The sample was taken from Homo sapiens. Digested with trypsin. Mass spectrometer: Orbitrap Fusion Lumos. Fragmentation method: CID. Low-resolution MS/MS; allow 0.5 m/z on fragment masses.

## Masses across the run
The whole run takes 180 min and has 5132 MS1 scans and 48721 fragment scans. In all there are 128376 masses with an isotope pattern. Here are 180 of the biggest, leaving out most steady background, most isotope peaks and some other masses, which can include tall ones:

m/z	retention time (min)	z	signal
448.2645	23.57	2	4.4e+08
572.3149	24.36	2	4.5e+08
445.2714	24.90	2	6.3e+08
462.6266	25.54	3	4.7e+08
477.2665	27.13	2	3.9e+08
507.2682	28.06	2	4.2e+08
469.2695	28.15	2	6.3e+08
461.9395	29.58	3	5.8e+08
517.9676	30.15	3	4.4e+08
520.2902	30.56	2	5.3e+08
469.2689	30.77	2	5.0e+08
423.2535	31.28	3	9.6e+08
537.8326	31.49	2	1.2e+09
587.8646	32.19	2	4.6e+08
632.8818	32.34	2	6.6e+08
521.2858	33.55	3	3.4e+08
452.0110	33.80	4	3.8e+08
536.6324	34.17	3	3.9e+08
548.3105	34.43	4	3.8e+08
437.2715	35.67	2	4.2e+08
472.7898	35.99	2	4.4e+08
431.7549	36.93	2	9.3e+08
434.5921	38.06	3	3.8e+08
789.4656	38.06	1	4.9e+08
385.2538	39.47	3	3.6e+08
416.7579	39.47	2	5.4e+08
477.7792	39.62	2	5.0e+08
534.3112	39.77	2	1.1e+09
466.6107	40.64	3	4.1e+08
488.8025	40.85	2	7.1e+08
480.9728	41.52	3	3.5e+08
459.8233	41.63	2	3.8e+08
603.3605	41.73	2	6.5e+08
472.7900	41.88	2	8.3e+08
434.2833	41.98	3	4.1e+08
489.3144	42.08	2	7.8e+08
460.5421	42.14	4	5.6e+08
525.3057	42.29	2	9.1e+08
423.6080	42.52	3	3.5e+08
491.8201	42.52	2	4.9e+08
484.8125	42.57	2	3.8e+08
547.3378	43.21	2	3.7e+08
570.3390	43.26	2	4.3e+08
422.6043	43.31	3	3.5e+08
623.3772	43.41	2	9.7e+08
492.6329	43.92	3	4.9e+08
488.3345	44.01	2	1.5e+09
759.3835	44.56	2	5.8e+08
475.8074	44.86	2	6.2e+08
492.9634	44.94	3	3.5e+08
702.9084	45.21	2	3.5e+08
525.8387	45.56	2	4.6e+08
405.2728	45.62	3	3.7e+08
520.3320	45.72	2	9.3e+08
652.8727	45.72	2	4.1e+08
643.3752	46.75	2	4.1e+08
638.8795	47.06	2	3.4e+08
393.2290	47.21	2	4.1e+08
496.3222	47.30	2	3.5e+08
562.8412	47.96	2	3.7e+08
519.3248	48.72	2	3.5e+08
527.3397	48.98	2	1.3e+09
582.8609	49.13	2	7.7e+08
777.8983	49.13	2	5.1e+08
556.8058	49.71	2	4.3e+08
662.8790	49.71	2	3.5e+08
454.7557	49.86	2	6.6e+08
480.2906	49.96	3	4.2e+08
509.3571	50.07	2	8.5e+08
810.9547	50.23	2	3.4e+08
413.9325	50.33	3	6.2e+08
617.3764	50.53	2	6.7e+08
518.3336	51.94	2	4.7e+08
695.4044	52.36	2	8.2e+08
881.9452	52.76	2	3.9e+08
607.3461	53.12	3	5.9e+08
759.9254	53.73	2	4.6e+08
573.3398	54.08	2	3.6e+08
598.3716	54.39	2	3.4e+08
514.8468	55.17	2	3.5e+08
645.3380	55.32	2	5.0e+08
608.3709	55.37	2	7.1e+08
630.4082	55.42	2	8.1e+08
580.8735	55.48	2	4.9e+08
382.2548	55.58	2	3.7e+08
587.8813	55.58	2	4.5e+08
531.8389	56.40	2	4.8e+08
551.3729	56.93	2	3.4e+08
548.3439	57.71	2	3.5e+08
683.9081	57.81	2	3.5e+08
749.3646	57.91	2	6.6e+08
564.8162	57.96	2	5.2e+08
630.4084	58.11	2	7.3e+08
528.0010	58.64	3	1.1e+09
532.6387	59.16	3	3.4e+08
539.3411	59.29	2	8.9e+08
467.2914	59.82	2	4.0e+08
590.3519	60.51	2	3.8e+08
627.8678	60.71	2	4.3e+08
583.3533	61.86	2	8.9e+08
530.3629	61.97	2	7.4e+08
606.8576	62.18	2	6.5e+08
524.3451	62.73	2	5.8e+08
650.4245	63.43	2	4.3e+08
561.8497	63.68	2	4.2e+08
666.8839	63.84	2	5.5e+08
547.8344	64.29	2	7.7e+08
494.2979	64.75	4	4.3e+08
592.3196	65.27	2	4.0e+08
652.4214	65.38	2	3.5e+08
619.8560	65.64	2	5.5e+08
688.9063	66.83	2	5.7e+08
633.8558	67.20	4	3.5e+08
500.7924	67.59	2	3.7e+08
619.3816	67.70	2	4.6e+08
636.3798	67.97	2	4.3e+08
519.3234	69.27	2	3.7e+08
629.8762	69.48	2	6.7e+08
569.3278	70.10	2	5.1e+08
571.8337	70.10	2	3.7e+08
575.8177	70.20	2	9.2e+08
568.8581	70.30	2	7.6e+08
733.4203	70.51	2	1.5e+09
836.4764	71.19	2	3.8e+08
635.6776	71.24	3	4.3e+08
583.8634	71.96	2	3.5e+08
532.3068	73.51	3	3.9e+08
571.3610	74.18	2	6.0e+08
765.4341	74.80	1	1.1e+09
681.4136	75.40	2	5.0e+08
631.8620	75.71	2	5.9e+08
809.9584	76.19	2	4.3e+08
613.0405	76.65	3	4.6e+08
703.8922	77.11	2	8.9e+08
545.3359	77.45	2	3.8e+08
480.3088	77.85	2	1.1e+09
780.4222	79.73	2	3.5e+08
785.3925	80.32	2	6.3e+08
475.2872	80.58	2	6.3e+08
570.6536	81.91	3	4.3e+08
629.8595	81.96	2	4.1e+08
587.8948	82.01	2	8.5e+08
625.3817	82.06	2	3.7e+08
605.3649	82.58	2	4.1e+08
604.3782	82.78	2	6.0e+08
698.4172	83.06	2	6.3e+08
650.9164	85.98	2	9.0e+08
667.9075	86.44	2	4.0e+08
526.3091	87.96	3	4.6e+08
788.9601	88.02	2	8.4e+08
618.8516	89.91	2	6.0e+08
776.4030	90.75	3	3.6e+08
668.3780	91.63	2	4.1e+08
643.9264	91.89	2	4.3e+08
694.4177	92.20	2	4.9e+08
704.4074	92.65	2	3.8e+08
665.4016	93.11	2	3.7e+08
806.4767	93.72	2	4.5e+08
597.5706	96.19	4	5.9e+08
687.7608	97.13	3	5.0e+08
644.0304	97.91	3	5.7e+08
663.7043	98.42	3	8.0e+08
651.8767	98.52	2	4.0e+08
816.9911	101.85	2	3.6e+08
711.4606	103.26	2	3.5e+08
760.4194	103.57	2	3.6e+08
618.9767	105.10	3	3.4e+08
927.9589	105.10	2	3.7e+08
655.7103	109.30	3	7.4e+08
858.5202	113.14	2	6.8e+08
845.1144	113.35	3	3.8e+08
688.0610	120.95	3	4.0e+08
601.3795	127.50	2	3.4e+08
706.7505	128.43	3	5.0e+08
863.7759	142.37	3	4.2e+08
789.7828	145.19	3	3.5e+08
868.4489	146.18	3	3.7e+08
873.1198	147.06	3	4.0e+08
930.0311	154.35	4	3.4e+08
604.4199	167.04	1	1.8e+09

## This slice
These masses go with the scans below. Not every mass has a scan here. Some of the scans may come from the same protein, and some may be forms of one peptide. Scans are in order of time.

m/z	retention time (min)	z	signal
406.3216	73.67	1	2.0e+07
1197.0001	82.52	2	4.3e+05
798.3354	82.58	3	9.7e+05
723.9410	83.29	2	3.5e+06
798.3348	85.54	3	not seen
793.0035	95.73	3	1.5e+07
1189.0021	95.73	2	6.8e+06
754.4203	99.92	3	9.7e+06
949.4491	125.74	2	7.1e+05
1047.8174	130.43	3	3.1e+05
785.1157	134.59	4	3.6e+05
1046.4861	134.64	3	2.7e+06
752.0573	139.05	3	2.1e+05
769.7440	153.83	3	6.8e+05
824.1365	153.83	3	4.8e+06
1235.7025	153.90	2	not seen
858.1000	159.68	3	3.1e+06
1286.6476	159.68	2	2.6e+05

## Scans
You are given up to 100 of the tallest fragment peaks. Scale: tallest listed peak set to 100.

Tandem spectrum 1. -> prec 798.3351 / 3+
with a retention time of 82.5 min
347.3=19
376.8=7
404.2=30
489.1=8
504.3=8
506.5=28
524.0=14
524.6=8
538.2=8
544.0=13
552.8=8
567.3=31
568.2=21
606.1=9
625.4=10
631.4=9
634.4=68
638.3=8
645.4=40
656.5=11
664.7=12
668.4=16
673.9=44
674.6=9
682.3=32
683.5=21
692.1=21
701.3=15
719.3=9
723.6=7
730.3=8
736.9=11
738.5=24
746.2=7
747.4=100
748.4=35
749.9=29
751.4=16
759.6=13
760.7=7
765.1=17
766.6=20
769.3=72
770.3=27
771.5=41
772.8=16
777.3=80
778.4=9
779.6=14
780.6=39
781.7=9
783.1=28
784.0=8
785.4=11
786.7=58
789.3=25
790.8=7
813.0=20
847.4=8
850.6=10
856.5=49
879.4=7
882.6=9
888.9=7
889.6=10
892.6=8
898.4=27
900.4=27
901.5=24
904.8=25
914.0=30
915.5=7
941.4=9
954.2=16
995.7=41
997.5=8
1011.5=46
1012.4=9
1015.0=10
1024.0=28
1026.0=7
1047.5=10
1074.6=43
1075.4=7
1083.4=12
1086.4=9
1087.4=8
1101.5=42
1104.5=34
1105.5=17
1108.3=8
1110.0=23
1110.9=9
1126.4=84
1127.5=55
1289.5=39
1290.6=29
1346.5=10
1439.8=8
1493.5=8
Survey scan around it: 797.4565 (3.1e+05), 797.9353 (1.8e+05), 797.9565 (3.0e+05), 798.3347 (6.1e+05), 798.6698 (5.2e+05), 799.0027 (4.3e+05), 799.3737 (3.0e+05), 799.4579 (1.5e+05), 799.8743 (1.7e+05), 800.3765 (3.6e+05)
Peaks accounted for: 347.3 y(3); 404.2 y(4); 552.8 y(10)++; 567.3 y(5); 625.4 y(11)-H2O++; 634.4 y(11)++; 645.4 b(9)++; 668.4 b(4); 673.9 b(10)++; 682.3 y(6); 692.1 y(12)++; 738.5 b(11)-H2O++; 747.4 b(11)++; 769.3 y(7); 770.3 y(7) M+1; 813.0 b(12)++; 847.4 b(13)-H2O++; 856.5 b(13)++; 898.4 b(6); 900.4 y(8); 904.8 b(14)-H2O++; 914.0 b(14)++; 995.7 b(15)++; 1011.5 b(7); 1012.4 b(7) M+1; 1015.0 b(16)-H2O++; 1024.0 b(16)++; 1047.5 y(9); 1074.6 b(17)++; 1086.4 y(10)-H2O; 1104.5 y(10); 1105.5 y(10) M+1; 1110.0 b(18)++; 1126.4 b(8); 1127.5 b(8) M+1; 1289.5 b(9); 1290.6 b(9) M+1; 1346.5 b(10); 1493.5 b(11)
Call: (+229.16)-SMGYDDLDYGM(+15.99)MSDYGTAR
Posterior probability: 98%

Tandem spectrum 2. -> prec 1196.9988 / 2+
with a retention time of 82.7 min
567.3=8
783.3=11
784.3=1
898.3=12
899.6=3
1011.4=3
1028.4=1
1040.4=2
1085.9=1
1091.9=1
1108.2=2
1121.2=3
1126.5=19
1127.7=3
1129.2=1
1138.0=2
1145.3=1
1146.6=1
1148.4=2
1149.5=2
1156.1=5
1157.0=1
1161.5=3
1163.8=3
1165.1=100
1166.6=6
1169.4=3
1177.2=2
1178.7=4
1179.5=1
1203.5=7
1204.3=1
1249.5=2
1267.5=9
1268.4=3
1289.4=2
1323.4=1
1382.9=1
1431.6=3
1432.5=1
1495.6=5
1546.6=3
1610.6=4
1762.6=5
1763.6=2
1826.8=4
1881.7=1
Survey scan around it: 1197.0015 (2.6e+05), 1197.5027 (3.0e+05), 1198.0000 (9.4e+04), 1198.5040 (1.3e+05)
Same neutral mass as scan 1, at another charge and at about the same time. A modification may sit on another residue here, which would move the fragments between the two sites. Shared peaks include that scan's b(6), b(7), b(8) and y(5).
Peaks accounted for: 567.3 y(5); 783.3 b(5); 784.3 b(5) M+1; 898.3 b(6); 1011.4 b(7); 1126.5 b(8); 1249.5 y(11)-H2O; 1267.5 y(11); 1268.4 y(11) M+1; 1495.6 y(13); 1610.6 y(14); 1826.8 b(14)
Call: (+229.16)-SMGYDDLDYGMM(+15.99)SDYGTAR
Posterior probability: 55%
Not ruled out: (+229.16)-SMGYDDLDYGM(+15.99)MSDYGTAR (35%)

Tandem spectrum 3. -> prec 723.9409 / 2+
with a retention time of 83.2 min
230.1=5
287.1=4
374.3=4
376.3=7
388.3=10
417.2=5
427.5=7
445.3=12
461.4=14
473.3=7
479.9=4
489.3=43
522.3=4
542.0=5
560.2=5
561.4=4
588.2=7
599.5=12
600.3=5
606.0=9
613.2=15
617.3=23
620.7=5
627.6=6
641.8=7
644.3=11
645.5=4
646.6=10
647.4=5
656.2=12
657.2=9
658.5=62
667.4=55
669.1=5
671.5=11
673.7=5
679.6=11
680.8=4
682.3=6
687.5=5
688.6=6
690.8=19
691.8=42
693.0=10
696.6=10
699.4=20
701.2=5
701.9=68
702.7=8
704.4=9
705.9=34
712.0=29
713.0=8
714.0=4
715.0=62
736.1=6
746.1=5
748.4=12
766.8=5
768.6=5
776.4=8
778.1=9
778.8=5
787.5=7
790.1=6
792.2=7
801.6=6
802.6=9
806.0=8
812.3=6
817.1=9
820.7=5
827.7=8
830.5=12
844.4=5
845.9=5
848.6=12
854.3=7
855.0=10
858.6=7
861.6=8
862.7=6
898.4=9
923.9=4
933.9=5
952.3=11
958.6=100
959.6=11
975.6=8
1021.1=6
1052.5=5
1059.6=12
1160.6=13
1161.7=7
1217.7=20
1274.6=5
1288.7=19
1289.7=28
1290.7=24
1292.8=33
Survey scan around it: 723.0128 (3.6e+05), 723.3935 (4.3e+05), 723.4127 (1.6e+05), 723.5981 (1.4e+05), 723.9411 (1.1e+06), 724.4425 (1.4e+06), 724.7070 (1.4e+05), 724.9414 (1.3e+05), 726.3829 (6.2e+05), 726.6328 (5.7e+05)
Peaks accounted for: 287.1 b(1); 388.3 b(2); 461.4 a(3); 489.3 y(2); 617.3 y(3); 658.5 b(8)++; 699.4 b(5); 715.0 p-H2O++; 748.4 y(4); 830.5 b(6); 844.4 y(5)-NH3; 861.6 y(5); 862.7 y(5) M+1; 958.6 y(6); 959.6 y(6) M+1; 1059.6 y(7); 1160.6 y(8); 1161.7 y(8) M+1
Call: (+229.16)-GTTPLMQK(+229.16)I
Posterior probability: 99%

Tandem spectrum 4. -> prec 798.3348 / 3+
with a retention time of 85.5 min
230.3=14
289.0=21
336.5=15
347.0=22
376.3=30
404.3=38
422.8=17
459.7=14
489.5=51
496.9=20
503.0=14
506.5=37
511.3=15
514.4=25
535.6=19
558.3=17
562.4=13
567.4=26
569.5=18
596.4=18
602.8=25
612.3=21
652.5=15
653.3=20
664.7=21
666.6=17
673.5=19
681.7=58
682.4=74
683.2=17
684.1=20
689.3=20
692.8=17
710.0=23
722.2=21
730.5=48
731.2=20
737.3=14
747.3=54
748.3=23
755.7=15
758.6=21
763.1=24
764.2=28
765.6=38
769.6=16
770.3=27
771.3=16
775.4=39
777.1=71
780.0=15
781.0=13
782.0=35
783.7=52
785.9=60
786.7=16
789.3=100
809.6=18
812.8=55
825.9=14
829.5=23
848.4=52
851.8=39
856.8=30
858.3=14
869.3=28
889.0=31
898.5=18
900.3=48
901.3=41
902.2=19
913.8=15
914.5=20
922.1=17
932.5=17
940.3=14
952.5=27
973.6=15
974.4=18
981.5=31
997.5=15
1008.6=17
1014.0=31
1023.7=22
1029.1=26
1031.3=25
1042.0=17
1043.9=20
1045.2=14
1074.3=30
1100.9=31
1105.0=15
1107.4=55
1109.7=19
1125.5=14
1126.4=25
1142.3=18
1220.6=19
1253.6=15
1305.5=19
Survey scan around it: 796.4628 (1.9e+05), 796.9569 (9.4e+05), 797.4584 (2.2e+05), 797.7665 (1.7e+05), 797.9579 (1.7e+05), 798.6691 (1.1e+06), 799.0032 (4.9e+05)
Same precursor as scan 1, but 3 min later. A modification may sit on another residue here, which would move the fragments between the two sites. The peaks in common include scan 1's b(12)++, b(13)++, b(14)++, b(17)++, y(4), y(5), y(6) and y(8).
Peaks accounted for: 404.3 y(4); 567.4 y(5); 653.3 b(9)++; 681.7 b(10)++; 682.4 y(6); 684.1 y(12)++; 747.3 b(11)++; 812.8 b(12)++; 856.8 b(13)++; 900.3 y(8); 913.8 b(14)++; 914.5 b(6); 1074.3 b(17)++; 1100.9 b(18)-H2O++; 1305.5 b(9)
Call: (+229.16)-SM(+15.99)GYDDLDYGMMSDYGTAR
Posterior probability: 95%

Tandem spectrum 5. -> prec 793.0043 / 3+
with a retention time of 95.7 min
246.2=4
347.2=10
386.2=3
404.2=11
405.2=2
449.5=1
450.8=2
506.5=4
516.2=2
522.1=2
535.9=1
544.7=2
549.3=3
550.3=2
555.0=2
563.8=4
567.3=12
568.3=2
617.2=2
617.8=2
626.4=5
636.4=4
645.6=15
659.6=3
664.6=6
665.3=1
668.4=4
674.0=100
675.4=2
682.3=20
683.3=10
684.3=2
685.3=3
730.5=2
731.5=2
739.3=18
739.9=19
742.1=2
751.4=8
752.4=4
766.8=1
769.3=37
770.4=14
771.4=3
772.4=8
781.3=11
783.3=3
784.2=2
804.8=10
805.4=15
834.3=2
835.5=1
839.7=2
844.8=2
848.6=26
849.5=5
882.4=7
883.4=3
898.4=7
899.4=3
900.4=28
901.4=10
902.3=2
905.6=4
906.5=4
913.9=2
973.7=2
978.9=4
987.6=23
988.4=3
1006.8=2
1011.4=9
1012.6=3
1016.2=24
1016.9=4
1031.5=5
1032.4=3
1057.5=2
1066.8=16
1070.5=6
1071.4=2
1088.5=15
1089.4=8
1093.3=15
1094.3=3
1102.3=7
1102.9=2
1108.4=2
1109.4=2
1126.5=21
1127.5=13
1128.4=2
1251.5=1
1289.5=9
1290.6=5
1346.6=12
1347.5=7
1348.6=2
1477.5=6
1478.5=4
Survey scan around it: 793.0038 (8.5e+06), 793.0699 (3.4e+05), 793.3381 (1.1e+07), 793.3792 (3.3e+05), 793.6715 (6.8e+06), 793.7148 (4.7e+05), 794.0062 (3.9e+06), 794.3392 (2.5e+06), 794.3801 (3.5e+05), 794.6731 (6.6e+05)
Relative to scan 4, this peptide measures about 15.99 Da lighter. Shared peaks include scan 4's y(4), y(5), y(6) and y(8). Shifted by that mass, divided by the ion's charge: that scan's b(6) to 898.4, b(9) to 1289.5, b(9)++ to 645.6, b(10)++ to 674.0, b(11)++ to 739.3.
Peaks accounted for: 246.2 y(2); 347.2 y(3); 386.2 y(4)-H2O; 404.2 y(4); 405.2 y(4) M+1; 450.8 y(8)++; 516.2 y(9)++; 549.3 y(5)-H2O; 567.3 y(5); 568.3 y(5) M+1; 626.4 y(11)++; 636.4 b(9)-H2O++; 645.6 b(9)++; 668.4 b(4); 674.0 b(10)++; 682.3 y(6); 683.3 y(6) M+1; 739.3 b(11)++; 751.4 y(7)-H2O; 769.3 y(7); 770.4 y(7) M+1; 783.3 b(5); 804.8 b(12)++; 848.6 b(13)++; 882.4 y(8)-H2O; 898.4 b(6); 899.4 b(6) M+1; 900.4 y(8); 901.4 y(8) M+1; 987.6 b(15)++; 1011.4 b(7); 1012.6 b(7) M+1; 1016.2 b(16)++; 1031.5 y(9); 1032.4 y(9) M+1; 1066.8 b(17)++; 1070.5 y(10)-H2O; 1071.4 y(10)-H2O M+1; 1088.5 y(10); 1089.4 y(10) M+1; 1126.5 b(8); 1127.5 b(8) M+1; 1251.5 y(11); 1289.5 b(9); 1290.6 b(9) M+1; 1346.6 b(10); 1347.5 b(10) M+1; 1477.5 b(11); 1478.5 b(11) M+1
Call: (+229.16)-SMGYDDLDYGMMSDYGTAR
Posterior probability: 99%

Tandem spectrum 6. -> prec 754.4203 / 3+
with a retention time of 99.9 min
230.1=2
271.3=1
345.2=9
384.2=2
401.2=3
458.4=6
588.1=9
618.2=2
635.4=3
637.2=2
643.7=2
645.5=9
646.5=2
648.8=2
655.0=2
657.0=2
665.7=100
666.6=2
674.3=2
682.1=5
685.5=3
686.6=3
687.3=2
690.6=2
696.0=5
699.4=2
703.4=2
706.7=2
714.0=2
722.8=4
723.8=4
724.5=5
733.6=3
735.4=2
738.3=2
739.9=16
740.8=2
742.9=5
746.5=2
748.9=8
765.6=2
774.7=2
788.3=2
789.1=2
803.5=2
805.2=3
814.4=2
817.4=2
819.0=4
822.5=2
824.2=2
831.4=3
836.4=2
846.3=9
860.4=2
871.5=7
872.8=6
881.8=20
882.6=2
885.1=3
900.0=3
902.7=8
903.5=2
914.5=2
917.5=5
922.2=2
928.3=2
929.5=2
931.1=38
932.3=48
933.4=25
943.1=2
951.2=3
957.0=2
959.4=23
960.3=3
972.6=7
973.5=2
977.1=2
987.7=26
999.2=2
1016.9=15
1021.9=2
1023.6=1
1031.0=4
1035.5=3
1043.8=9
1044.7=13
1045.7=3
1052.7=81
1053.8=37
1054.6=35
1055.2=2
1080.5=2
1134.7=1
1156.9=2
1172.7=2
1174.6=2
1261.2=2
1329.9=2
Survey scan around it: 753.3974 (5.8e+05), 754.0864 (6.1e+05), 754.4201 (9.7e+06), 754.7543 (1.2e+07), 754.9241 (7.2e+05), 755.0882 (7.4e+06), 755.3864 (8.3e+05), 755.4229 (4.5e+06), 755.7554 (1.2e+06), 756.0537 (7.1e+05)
Peaks accounted for: 345.2 b(1); 401.2 y(3); 458.4 b(2); 645.5 b(7)++; 665.7 y(9)++; 685.5 y(6); 696.0 b(8)++; 746.5 b(4); 822.5 y(12)++; 846.3 b(10)++; 871.5 y(7); 881.8 b(11)++; 902.7 y(13)++; 931.1 b(12)++; 932.3 b(6); 933.4 b(6) M+1; 959.4 y(14)++; 972.6 y(8); 973.5 y(8) M+1; 987.7 b(13)++
Call: (+229.16)-DLC(+57.02)QADK(+229.16)TWNAVLLR
Posterior probability: 99%

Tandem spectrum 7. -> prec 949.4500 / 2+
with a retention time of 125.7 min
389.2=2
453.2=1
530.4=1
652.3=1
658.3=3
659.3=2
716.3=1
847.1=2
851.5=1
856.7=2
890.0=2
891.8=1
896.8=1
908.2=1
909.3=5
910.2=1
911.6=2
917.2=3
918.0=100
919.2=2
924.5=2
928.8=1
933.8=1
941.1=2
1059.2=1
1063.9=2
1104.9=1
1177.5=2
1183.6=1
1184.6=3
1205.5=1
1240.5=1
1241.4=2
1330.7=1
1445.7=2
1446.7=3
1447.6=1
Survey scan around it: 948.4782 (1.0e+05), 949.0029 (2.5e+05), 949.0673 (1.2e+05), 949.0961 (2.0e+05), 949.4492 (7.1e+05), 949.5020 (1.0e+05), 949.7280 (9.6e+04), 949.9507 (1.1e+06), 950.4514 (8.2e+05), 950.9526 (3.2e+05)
Peaks accounted for: 658.3 b(3)
Call: (+229.16)-WNQPWLEFDM(+15.99)MR
Posterior probability: 45%
Not ruled out: (+229.16)-WNQPWLEFDMM(+15.99)R (40%)

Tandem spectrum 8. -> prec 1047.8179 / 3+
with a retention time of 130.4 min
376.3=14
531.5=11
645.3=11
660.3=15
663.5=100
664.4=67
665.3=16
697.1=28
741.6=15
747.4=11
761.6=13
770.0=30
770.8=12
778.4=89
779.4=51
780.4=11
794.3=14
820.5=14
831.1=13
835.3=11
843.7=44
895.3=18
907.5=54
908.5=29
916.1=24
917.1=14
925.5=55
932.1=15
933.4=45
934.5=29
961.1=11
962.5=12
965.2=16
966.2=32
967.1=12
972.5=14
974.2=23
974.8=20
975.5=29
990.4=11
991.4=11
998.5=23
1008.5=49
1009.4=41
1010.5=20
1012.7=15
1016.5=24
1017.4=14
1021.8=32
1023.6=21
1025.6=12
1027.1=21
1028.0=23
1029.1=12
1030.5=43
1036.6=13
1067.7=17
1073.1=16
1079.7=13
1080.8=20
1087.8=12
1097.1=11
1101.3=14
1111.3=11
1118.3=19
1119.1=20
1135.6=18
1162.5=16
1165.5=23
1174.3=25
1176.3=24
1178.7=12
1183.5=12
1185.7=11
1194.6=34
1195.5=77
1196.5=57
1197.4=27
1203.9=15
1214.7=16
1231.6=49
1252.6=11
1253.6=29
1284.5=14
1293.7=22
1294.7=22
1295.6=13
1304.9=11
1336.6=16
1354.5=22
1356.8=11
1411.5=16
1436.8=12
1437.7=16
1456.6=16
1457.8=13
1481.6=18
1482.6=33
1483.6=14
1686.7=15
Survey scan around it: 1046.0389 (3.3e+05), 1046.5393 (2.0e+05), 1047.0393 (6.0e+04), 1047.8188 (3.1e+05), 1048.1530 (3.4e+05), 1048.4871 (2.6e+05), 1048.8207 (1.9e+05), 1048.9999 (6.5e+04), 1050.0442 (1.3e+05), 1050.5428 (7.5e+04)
Peaks accounted for: 376.3 y(1); 660.3 b(4); 663.5 y(3); 741.6 b(12)++; 747.4 b(5); 770.0 b(13)++; 778.4 y(4); 779.4 y(4) M+1; 831.1 y(12)++; 843.7 b(14)++; 895.3 y(14)++; 907.5 y(5); 908.5 y(5) M+1; 916.1 b(15)-H2O++; 933.4 b(6); 934.5 b(6) M+1; 974.2 y(16)++; 1008.5 y(6); 1030.5 b(7)-H2O; 1067.7 b(18)++; 1079.7 y(7); 1194.6 y(8); 1195.5 b(8); 1196.5 b(8) M+1; 1252.6 b(9); 1293.7 y(9); 1294.7 y(9) M+1; 1481.6 b(12)
Call: (+229.16)-GEDESWDFGTGAGFYVDATEDPW(+3.99)K(+229.16)
Posterior probability: 90%

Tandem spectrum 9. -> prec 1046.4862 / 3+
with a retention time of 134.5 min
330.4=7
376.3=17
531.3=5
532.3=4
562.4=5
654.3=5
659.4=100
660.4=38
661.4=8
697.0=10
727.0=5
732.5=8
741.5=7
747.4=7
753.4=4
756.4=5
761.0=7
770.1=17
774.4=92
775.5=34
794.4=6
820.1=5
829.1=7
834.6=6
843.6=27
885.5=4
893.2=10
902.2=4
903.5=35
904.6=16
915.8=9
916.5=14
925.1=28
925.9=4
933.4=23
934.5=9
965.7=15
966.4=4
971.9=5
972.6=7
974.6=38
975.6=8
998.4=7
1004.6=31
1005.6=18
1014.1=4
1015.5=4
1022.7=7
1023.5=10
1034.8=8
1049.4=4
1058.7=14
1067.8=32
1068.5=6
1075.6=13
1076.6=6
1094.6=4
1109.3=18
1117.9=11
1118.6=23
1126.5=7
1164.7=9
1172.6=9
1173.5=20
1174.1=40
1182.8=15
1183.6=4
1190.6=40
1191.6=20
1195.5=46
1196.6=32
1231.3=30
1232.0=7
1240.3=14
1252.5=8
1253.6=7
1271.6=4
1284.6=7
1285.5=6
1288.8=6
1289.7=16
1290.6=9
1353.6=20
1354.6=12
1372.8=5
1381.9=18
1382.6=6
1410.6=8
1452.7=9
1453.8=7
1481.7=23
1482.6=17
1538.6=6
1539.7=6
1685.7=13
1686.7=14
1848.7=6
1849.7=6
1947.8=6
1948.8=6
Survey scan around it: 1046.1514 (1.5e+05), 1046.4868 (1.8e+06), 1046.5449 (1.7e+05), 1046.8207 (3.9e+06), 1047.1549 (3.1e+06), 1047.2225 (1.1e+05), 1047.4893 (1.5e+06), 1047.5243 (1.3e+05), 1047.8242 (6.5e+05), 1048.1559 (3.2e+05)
Compared with scan 8, this peptide measures about 4.00 Da lighter. The peaks in common include scan 8's b(8), b(9), b(12), b(12)++, b(13)++, b(14)++, b(18)++ and y(1). Moved by the same mass: scan 8's y(3) to 659.4, y(4) to 774.4, y(5) to 903.5, y(6) to 1004.6, y(7) to 1075.6.
Peaks accounted for: 330.4 y(3)++; 376.3 y(1); 531.3 b(3); 562.4 y(2); 659.4 y(3); 727.0 y(10)++; 732.5 b(12)-H2O++; 741.5 b(12)++; 747.4 b(5); 756.4 y(4)-H2O; 761.0 b(13)-H2O++; 770.1 b(13)++; 774.4 y(4); 775.5 y(4) M+1; 820.1 y(12)-H2O++; 829.1 y(12)++; 843.6 b(14)++; 885.5 y(5)-H2O; 893.2 y(14)++; 903.5 y(5); 904.6 y(5) M+1; 925.1 b(15)++; 933.4 b(6); 934.5 b(6) M+1; 965.7 b(16)-H2O++; 971.9 y(16)++; 974.6 b(16)++; 1004.6 y(6); 1005.6 y(6) M+1; 1067.8 b(18)++; 1075.6 y(7); 1076.6 y(7) M+1; 1109.3 b(19)-H2O++; 1117.9 b(19)++; 1172.6 y(8)-H2O; 1173.5 b(20)-H2O++ or y(8)-NH3; 1182.8 b(20)++; 1190.6 y(8); 1191.6 y(8) M+1; 1195.5 b(8); 1196.6 b(8) M+1; 1240.3 b(21)++; 1252.5 b(9); 1253.6 b(9) M+1; 1271.6 y(9)-H2O; 1288.8 b(22)++; 1289.7 y(9); 1290.6 y(9) M+1; 1353.6 b(10); 1354.6 b(10) M+1; 1372.8 b(23)-H2O++; 1381.9 b(23)++; 1382.6 a(11); 1410.6 b(11); 1452.7 y(10); 1453.8 y(10) M+1; 1481.7 b(12); 1482.6 b(12) M+1; 1538.6 b(13); 1539.7 b(13) M+1; 1685.7 b(14); 1686.7 b(14) M+1; 1848.7 b(15); 1849.7 b(15) M+1; 1947.8 b(16); 1948.8 b(16) M+1
Call: (+229.16)-GEDESWDFGTGAGFYVDATEDPWK(+229.16)
Posterior probability: 99%

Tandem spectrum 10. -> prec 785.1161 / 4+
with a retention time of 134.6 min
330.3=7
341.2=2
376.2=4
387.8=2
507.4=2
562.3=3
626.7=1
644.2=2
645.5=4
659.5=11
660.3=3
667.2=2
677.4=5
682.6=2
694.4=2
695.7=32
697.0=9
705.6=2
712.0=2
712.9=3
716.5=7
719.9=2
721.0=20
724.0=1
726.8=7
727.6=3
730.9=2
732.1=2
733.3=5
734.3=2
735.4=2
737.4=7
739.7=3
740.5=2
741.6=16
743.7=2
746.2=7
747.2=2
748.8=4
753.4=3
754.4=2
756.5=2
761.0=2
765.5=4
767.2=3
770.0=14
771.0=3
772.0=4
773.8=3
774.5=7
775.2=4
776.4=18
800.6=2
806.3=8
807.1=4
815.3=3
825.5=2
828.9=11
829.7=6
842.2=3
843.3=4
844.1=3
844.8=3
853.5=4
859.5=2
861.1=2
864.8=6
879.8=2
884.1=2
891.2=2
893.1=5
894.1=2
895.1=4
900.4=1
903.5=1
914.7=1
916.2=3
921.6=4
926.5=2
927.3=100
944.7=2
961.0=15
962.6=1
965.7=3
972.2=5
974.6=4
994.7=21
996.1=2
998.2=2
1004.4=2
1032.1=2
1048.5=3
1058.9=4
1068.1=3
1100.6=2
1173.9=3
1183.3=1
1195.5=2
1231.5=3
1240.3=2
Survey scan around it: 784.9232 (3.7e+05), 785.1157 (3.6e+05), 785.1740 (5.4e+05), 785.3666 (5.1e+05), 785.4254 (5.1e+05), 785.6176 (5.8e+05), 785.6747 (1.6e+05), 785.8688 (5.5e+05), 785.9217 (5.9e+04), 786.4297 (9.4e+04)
The same neutral mass as scan 9, in a different charge state and at about the same time. Recurring here: scan 9's b(12)++, b(13)++, y(1), y(2), y(3), y(4), y(12)++ and y(14)++.
Peaks accounted for: 376.2 y(1); 562.3 y(2); 659.5 y(3); 741.6 b(12)++; 756.5 y(4)-H2O; 770.0 b(13)++; 774.5 y(4); 828.9 y(12)++; 893.1 y(14)++; 1048.5 b(7)
Call: (+229.16)-GEDESWDFGTGAGFYVDATEDPWK(+229.16)
Posterior probability: 90%

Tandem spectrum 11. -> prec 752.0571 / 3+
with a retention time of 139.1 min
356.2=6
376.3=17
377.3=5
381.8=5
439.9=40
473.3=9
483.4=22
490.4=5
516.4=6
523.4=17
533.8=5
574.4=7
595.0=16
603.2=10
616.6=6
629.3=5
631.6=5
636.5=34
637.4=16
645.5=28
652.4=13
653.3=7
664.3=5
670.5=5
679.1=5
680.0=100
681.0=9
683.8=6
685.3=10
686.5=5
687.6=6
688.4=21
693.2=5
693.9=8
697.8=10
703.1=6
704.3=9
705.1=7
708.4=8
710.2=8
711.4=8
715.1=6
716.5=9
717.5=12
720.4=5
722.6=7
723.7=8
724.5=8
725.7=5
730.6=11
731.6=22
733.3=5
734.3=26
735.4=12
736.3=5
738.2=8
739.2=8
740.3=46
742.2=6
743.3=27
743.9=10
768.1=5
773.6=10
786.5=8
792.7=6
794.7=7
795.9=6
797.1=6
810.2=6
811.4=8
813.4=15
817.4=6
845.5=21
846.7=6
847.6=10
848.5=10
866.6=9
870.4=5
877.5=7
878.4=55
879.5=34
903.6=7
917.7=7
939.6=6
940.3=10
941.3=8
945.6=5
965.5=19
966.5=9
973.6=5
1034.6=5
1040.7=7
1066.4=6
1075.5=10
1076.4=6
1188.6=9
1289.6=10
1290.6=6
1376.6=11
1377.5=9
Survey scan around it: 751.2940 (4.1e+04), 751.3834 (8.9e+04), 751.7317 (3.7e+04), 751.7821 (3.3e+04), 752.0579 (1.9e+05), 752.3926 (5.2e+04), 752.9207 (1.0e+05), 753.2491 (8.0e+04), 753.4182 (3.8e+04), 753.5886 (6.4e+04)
Peaks accounted for: 376.3 y(1); 377.3 y(1) M+1; 439.9 y(5)++; 483.4 y(6)++; 523.4 y(2); 533.8 y(7)++; 595.0 b(8)++; 603.2 b(3); 636.5 b(9)-H2O++; 645.5 b(9)++; 652.4 y(3); 653.3 y(3) M+1; 680.0 b(10)-H2O++; 813.4 b(5)-H2O; 866.6 b(13)++; 878.4 y(5); 879.5 y(5) M+1; 965.5 y(6); 966.5 y(6) M+1; 1075.5 b(7); 1076.4 b(7) M+1; 1188.6 b(8); 1289.6 b(9); 1290.6 b(9) M+1; 1376.6 b(10); 1377.5 b(10) M+1
Call: (+229.16)-MLEDLEDLTSPEEFK(+229.16)
Posterior probability: 99%

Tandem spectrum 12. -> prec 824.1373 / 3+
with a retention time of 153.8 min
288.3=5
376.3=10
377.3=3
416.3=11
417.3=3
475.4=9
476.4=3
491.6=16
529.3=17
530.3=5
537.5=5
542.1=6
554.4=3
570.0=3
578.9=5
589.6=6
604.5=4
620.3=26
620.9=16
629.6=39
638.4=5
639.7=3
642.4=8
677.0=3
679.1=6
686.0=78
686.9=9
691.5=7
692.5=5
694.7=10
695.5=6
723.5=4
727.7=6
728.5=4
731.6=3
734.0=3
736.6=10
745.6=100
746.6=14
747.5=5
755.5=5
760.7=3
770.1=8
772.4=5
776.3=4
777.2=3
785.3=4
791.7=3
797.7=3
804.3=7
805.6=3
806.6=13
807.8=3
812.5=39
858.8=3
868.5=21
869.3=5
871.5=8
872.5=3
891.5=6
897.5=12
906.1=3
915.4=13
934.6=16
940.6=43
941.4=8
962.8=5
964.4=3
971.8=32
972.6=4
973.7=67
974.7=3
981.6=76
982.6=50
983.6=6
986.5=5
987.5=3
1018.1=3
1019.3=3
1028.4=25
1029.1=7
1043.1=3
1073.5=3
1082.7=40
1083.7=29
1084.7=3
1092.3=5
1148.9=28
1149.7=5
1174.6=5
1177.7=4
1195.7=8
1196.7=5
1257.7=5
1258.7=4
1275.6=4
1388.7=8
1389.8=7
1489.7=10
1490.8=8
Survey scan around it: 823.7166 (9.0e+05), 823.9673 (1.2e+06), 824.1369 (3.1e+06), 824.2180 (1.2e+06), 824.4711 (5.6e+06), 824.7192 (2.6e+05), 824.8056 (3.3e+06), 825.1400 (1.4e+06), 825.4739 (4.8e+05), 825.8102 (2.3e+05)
Peaks accounted for: 288.3 y(2); 416.3 y(3); 417.3 y(3) M+1; 491.6 y(8)++; 529.3 y(4); 530.3 y(4) M+1; 629.6 b(11)-H2O++; 642.4 y(5); 686.0 b(12)-H2O++; 694.7 b(12)++; 736.6 b(13)-H2O++; 745.6 b(13)++; 755.5 y(6); 772.4 b(6); 871.5 b(7); 872.5 b(7) M+1; 915.4 b(16)++; 971.8 b(17)++; 981.6 y(8); 982.6 y(8) M+1; 986.5 b(8); 987.5 b(8) M+1; 1028.4 b(18)++; 1073.5 b(9); 1082.7 y(9); 1083.7 y(9) M+1; 1148.9 b(20)++; 1174.6 b(10); 1195.7 y(10); 1196.7 y(10) M+1; 1275.6 b(11); 1388.7 b(12); 1389.8 b(12) M+1; 1489.7 b(13); 1490.8 b(13) M+1
Call: (+229.16)-LGSLGDVDSTTLTPELLLQIR
Posterior probability: 99%

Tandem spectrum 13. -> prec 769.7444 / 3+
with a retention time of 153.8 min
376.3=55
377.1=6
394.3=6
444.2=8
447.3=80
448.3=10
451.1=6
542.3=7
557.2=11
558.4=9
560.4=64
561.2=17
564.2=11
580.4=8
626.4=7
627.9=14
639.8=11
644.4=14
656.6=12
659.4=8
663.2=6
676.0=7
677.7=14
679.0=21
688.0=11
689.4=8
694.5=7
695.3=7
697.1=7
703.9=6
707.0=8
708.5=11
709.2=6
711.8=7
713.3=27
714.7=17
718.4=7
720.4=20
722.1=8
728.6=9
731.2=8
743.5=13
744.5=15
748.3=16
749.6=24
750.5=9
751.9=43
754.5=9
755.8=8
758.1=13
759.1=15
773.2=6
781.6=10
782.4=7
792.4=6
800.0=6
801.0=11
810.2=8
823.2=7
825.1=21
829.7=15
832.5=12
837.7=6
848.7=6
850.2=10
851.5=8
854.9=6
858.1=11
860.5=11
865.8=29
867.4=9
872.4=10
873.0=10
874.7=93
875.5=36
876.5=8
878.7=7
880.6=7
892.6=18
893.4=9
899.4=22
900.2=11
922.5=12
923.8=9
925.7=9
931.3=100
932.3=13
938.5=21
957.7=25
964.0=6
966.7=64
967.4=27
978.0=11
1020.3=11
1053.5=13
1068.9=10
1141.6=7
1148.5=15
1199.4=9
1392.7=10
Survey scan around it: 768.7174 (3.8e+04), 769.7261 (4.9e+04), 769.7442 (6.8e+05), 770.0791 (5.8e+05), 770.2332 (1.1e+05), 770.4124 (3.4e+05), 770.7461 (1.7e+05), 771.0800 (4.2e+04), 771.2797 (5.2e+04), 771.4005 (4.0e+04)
Peaks accounted for: 376.3 y(1); 377.1 y(1) M+1; 394.3 y(5)++; 444.2 b(5); 447.3 y(2); 448.3 y(2) M+1; 557.2 b(6); 560.4 y(3); 561.2 y(3) M+1; 580.4 y(8)++; 626.4 b(7)-H2O; 644.4 b(7) or y(9)++; 659.4 y(4); 708.5 y(10)++; 751.9 b(14)-H2O++; 759.1 y(11)++; 825.1 b(15)++; 832.5 y(12)++; 874.7 b(16)++; 892.6 b(9); 931.3 b(17)++; 957.7 b(18)-H2O++; 966.7 b(18)++; 1020.3 b(10); 1141.6 y(8)-H2O; 1148.5 b(11)
Call: (+42.01)-SASGVLSFTQQGWEQVLAK(+229.16)
Posterior probability: 99%

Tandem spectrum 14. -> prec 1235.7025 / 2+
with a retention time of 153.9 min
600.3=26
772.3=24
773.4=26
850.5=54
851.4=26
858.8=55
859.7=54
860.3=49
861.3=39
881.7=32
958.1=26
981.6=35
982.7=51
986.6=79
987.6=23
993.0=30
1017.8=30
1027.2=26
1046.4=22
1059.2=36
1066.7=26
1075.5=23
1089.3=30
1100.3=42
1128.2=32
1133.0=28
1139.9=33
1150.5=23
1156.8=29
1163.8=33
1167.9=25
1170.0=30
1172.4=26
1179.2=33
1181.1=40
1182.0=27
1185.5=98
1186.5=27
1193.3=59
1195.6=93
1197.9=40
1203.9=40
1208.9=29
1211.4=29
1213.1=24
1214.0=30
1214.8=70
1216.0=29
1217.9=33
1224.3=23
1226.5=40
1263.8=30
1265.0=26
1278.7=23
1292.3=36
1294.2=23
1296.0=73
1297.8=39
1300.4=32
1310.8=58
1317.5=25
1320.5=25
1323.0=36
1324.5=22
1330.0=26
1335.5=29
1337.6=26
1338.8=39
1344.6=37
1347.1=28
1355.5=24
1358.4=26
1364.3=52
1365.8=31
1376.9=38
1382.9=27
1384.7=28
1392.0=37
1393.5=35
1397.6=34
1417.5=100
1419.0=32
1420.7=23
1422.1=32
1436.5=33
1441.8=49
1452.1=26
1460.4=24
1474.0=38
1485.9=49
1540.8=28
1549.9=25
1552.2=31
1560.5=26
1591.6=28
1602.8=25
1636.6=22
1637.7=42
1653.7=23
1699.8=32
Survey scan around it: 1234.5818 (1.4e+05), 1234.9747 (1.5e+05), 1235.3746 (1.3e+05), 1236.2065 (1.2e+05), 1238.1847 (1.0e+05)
The same neutral mass as scan 12, in a different charge state and at about the same time. Shared peaks include scan 12's b(6), b(8), y(8) and y(10).
Peaks accounted for: 600.3 b(4); 772.3 b(6); 981.6 y(8); 986.6 b(8); 987.6 b(8) M+1; 1195.6 y(10); 1226.5 p-H2O++; 1278.7 y(11)-H2O; 1397.6 y(12)
Call: (+229.16)-LGSLGDVDSTTLTPELLLQIR
Posterior probability: 90%

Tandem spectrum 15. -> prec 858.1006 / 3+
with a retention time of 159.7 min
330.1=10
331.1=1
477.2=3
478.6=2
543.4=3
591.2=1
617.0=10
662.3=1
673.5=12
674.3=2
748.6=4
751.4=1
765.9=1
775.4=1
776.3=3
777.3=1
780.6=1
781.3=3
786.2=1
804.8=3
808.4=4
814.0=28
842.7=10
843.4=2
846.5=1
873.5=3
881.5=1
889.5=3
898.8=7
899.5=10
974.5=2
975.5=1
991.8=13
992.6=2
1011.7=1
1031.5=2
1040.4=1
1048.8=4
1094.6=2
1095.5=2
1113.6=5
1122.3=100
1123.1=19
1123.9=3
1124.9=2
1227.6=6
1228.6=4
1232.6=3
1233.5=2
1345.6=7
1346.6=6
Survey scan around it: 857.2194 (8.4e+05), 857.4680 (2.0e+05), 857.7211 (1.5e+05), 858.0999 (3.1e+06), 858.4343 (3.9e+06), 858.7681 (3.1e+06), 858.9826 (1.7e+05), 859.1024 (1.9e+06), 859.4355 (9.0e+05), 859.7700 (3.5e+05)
Peaks accounted for: 330.1 y(3); 477.2 y(4); 617.0 b(8)++; 673.5 b(9)++; 776.3 y(7); 777.3 y(7) M+1; 842.7 b(12)++; 873.5 b(5); 889.5 y(8); 991.8 b(15)++; 1122.3 b(17)++; 1227.6 y(11); 1228.6 y(11) M+1; 1232.6 b(8); 1233.5 b(8) M+1; 1345.6 b(9); 1346.6 b(9) M+1
Call: (+229.16)-MYSYVTEELPQLINANFPVD
Posterior probability: 90%

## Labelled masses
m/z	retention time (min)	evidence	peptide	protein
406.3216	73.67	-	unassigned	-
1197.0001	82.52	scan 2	(+229.16)-SMGYDDLDYGMM(+15.99)SDYGTAR (site uncertain)	CTNND1
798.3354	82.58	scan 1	(+229.16)-SMGYDDLDYGM(+15.99)MSDYGTAR	CTNND1
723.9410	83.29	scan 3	(+229.16)-GTTPLMQK(+229.16)I	a variant or close relative of CTNND1
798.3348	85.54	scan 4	(+229.16)-SM(+15.99)GYDDLDYGMMSDYGTAR	CTNND1
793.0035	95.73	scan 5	(+229.16)-SMGYDDLDYGMMSDYGTAR	CTNND1
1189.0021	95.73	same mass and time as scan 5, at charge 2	(+229.16)-SMGYDDLDYGMMSDYGTAR	CTNND1
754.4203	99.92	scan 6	(+229.16)-DLC(+57.02)QADK(+229.16)TWNAVLLR	GALE
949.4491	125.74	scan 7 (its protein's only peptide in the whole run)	(+229.16)-WNQPWLEFDM(+15.99)MR (site uncertain)	MRPL19 (rests on one peptide)
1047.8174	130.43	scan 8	(+229.16)-GEDESWDFGTGAGFYVDATEDPW(+3.99)K(+229.16)	ESD
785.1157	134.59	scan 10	(+229.16)-GEDESWDFGTGAGFYVDATEDPWK(+229.16)	ESD
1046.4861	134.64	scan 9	(+229.16)-GEDESWDFGTGAGFYVDATEDPWK(+229.16)	ESD
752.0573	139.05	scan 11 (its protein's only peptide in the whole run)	(+229.16)-MLEDLEDLTSPEEFK(+229.16)	SUFU (rests on one peptide)
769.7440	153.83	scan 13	(+42.01)-SASGVLSFTQQGWEQVLAK(+229.16)	SCFD2
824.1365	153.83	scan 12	(+229.16)-LGSLGDVDSTTLTPELLLQIR	SCFD2
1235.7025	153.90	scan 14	(+229.16)-LGSLGDVDSTTLTPELLLQIR	SCFD2
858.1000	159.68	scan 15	(+229.16)-MYSYVTEELPQLINANFPVD	ESD
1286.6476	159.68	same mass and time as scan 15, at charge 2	(+229.16)-MYSYVTEELPQLINANFPVD	ESD

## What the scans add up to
- Scans 1, 2, 3, 4 and 5: 2 peptides of Catenin delta-1 (CTNND1, O60716) or of its close relatives.
- Scans 8, 9, 10 and 15: 2 peptides of S-formylglutathione hydrolase (ESD, P10768). These scans cover residues 92-115 and 120-139 of its 282 residues.
- Scans 12, 13 and 14: 2 peptides of Sec1 family domain-containing protein 2 (SCFD2, Q8WU76). These scans cover residues 2-20 and 197-217 of its 684 residues.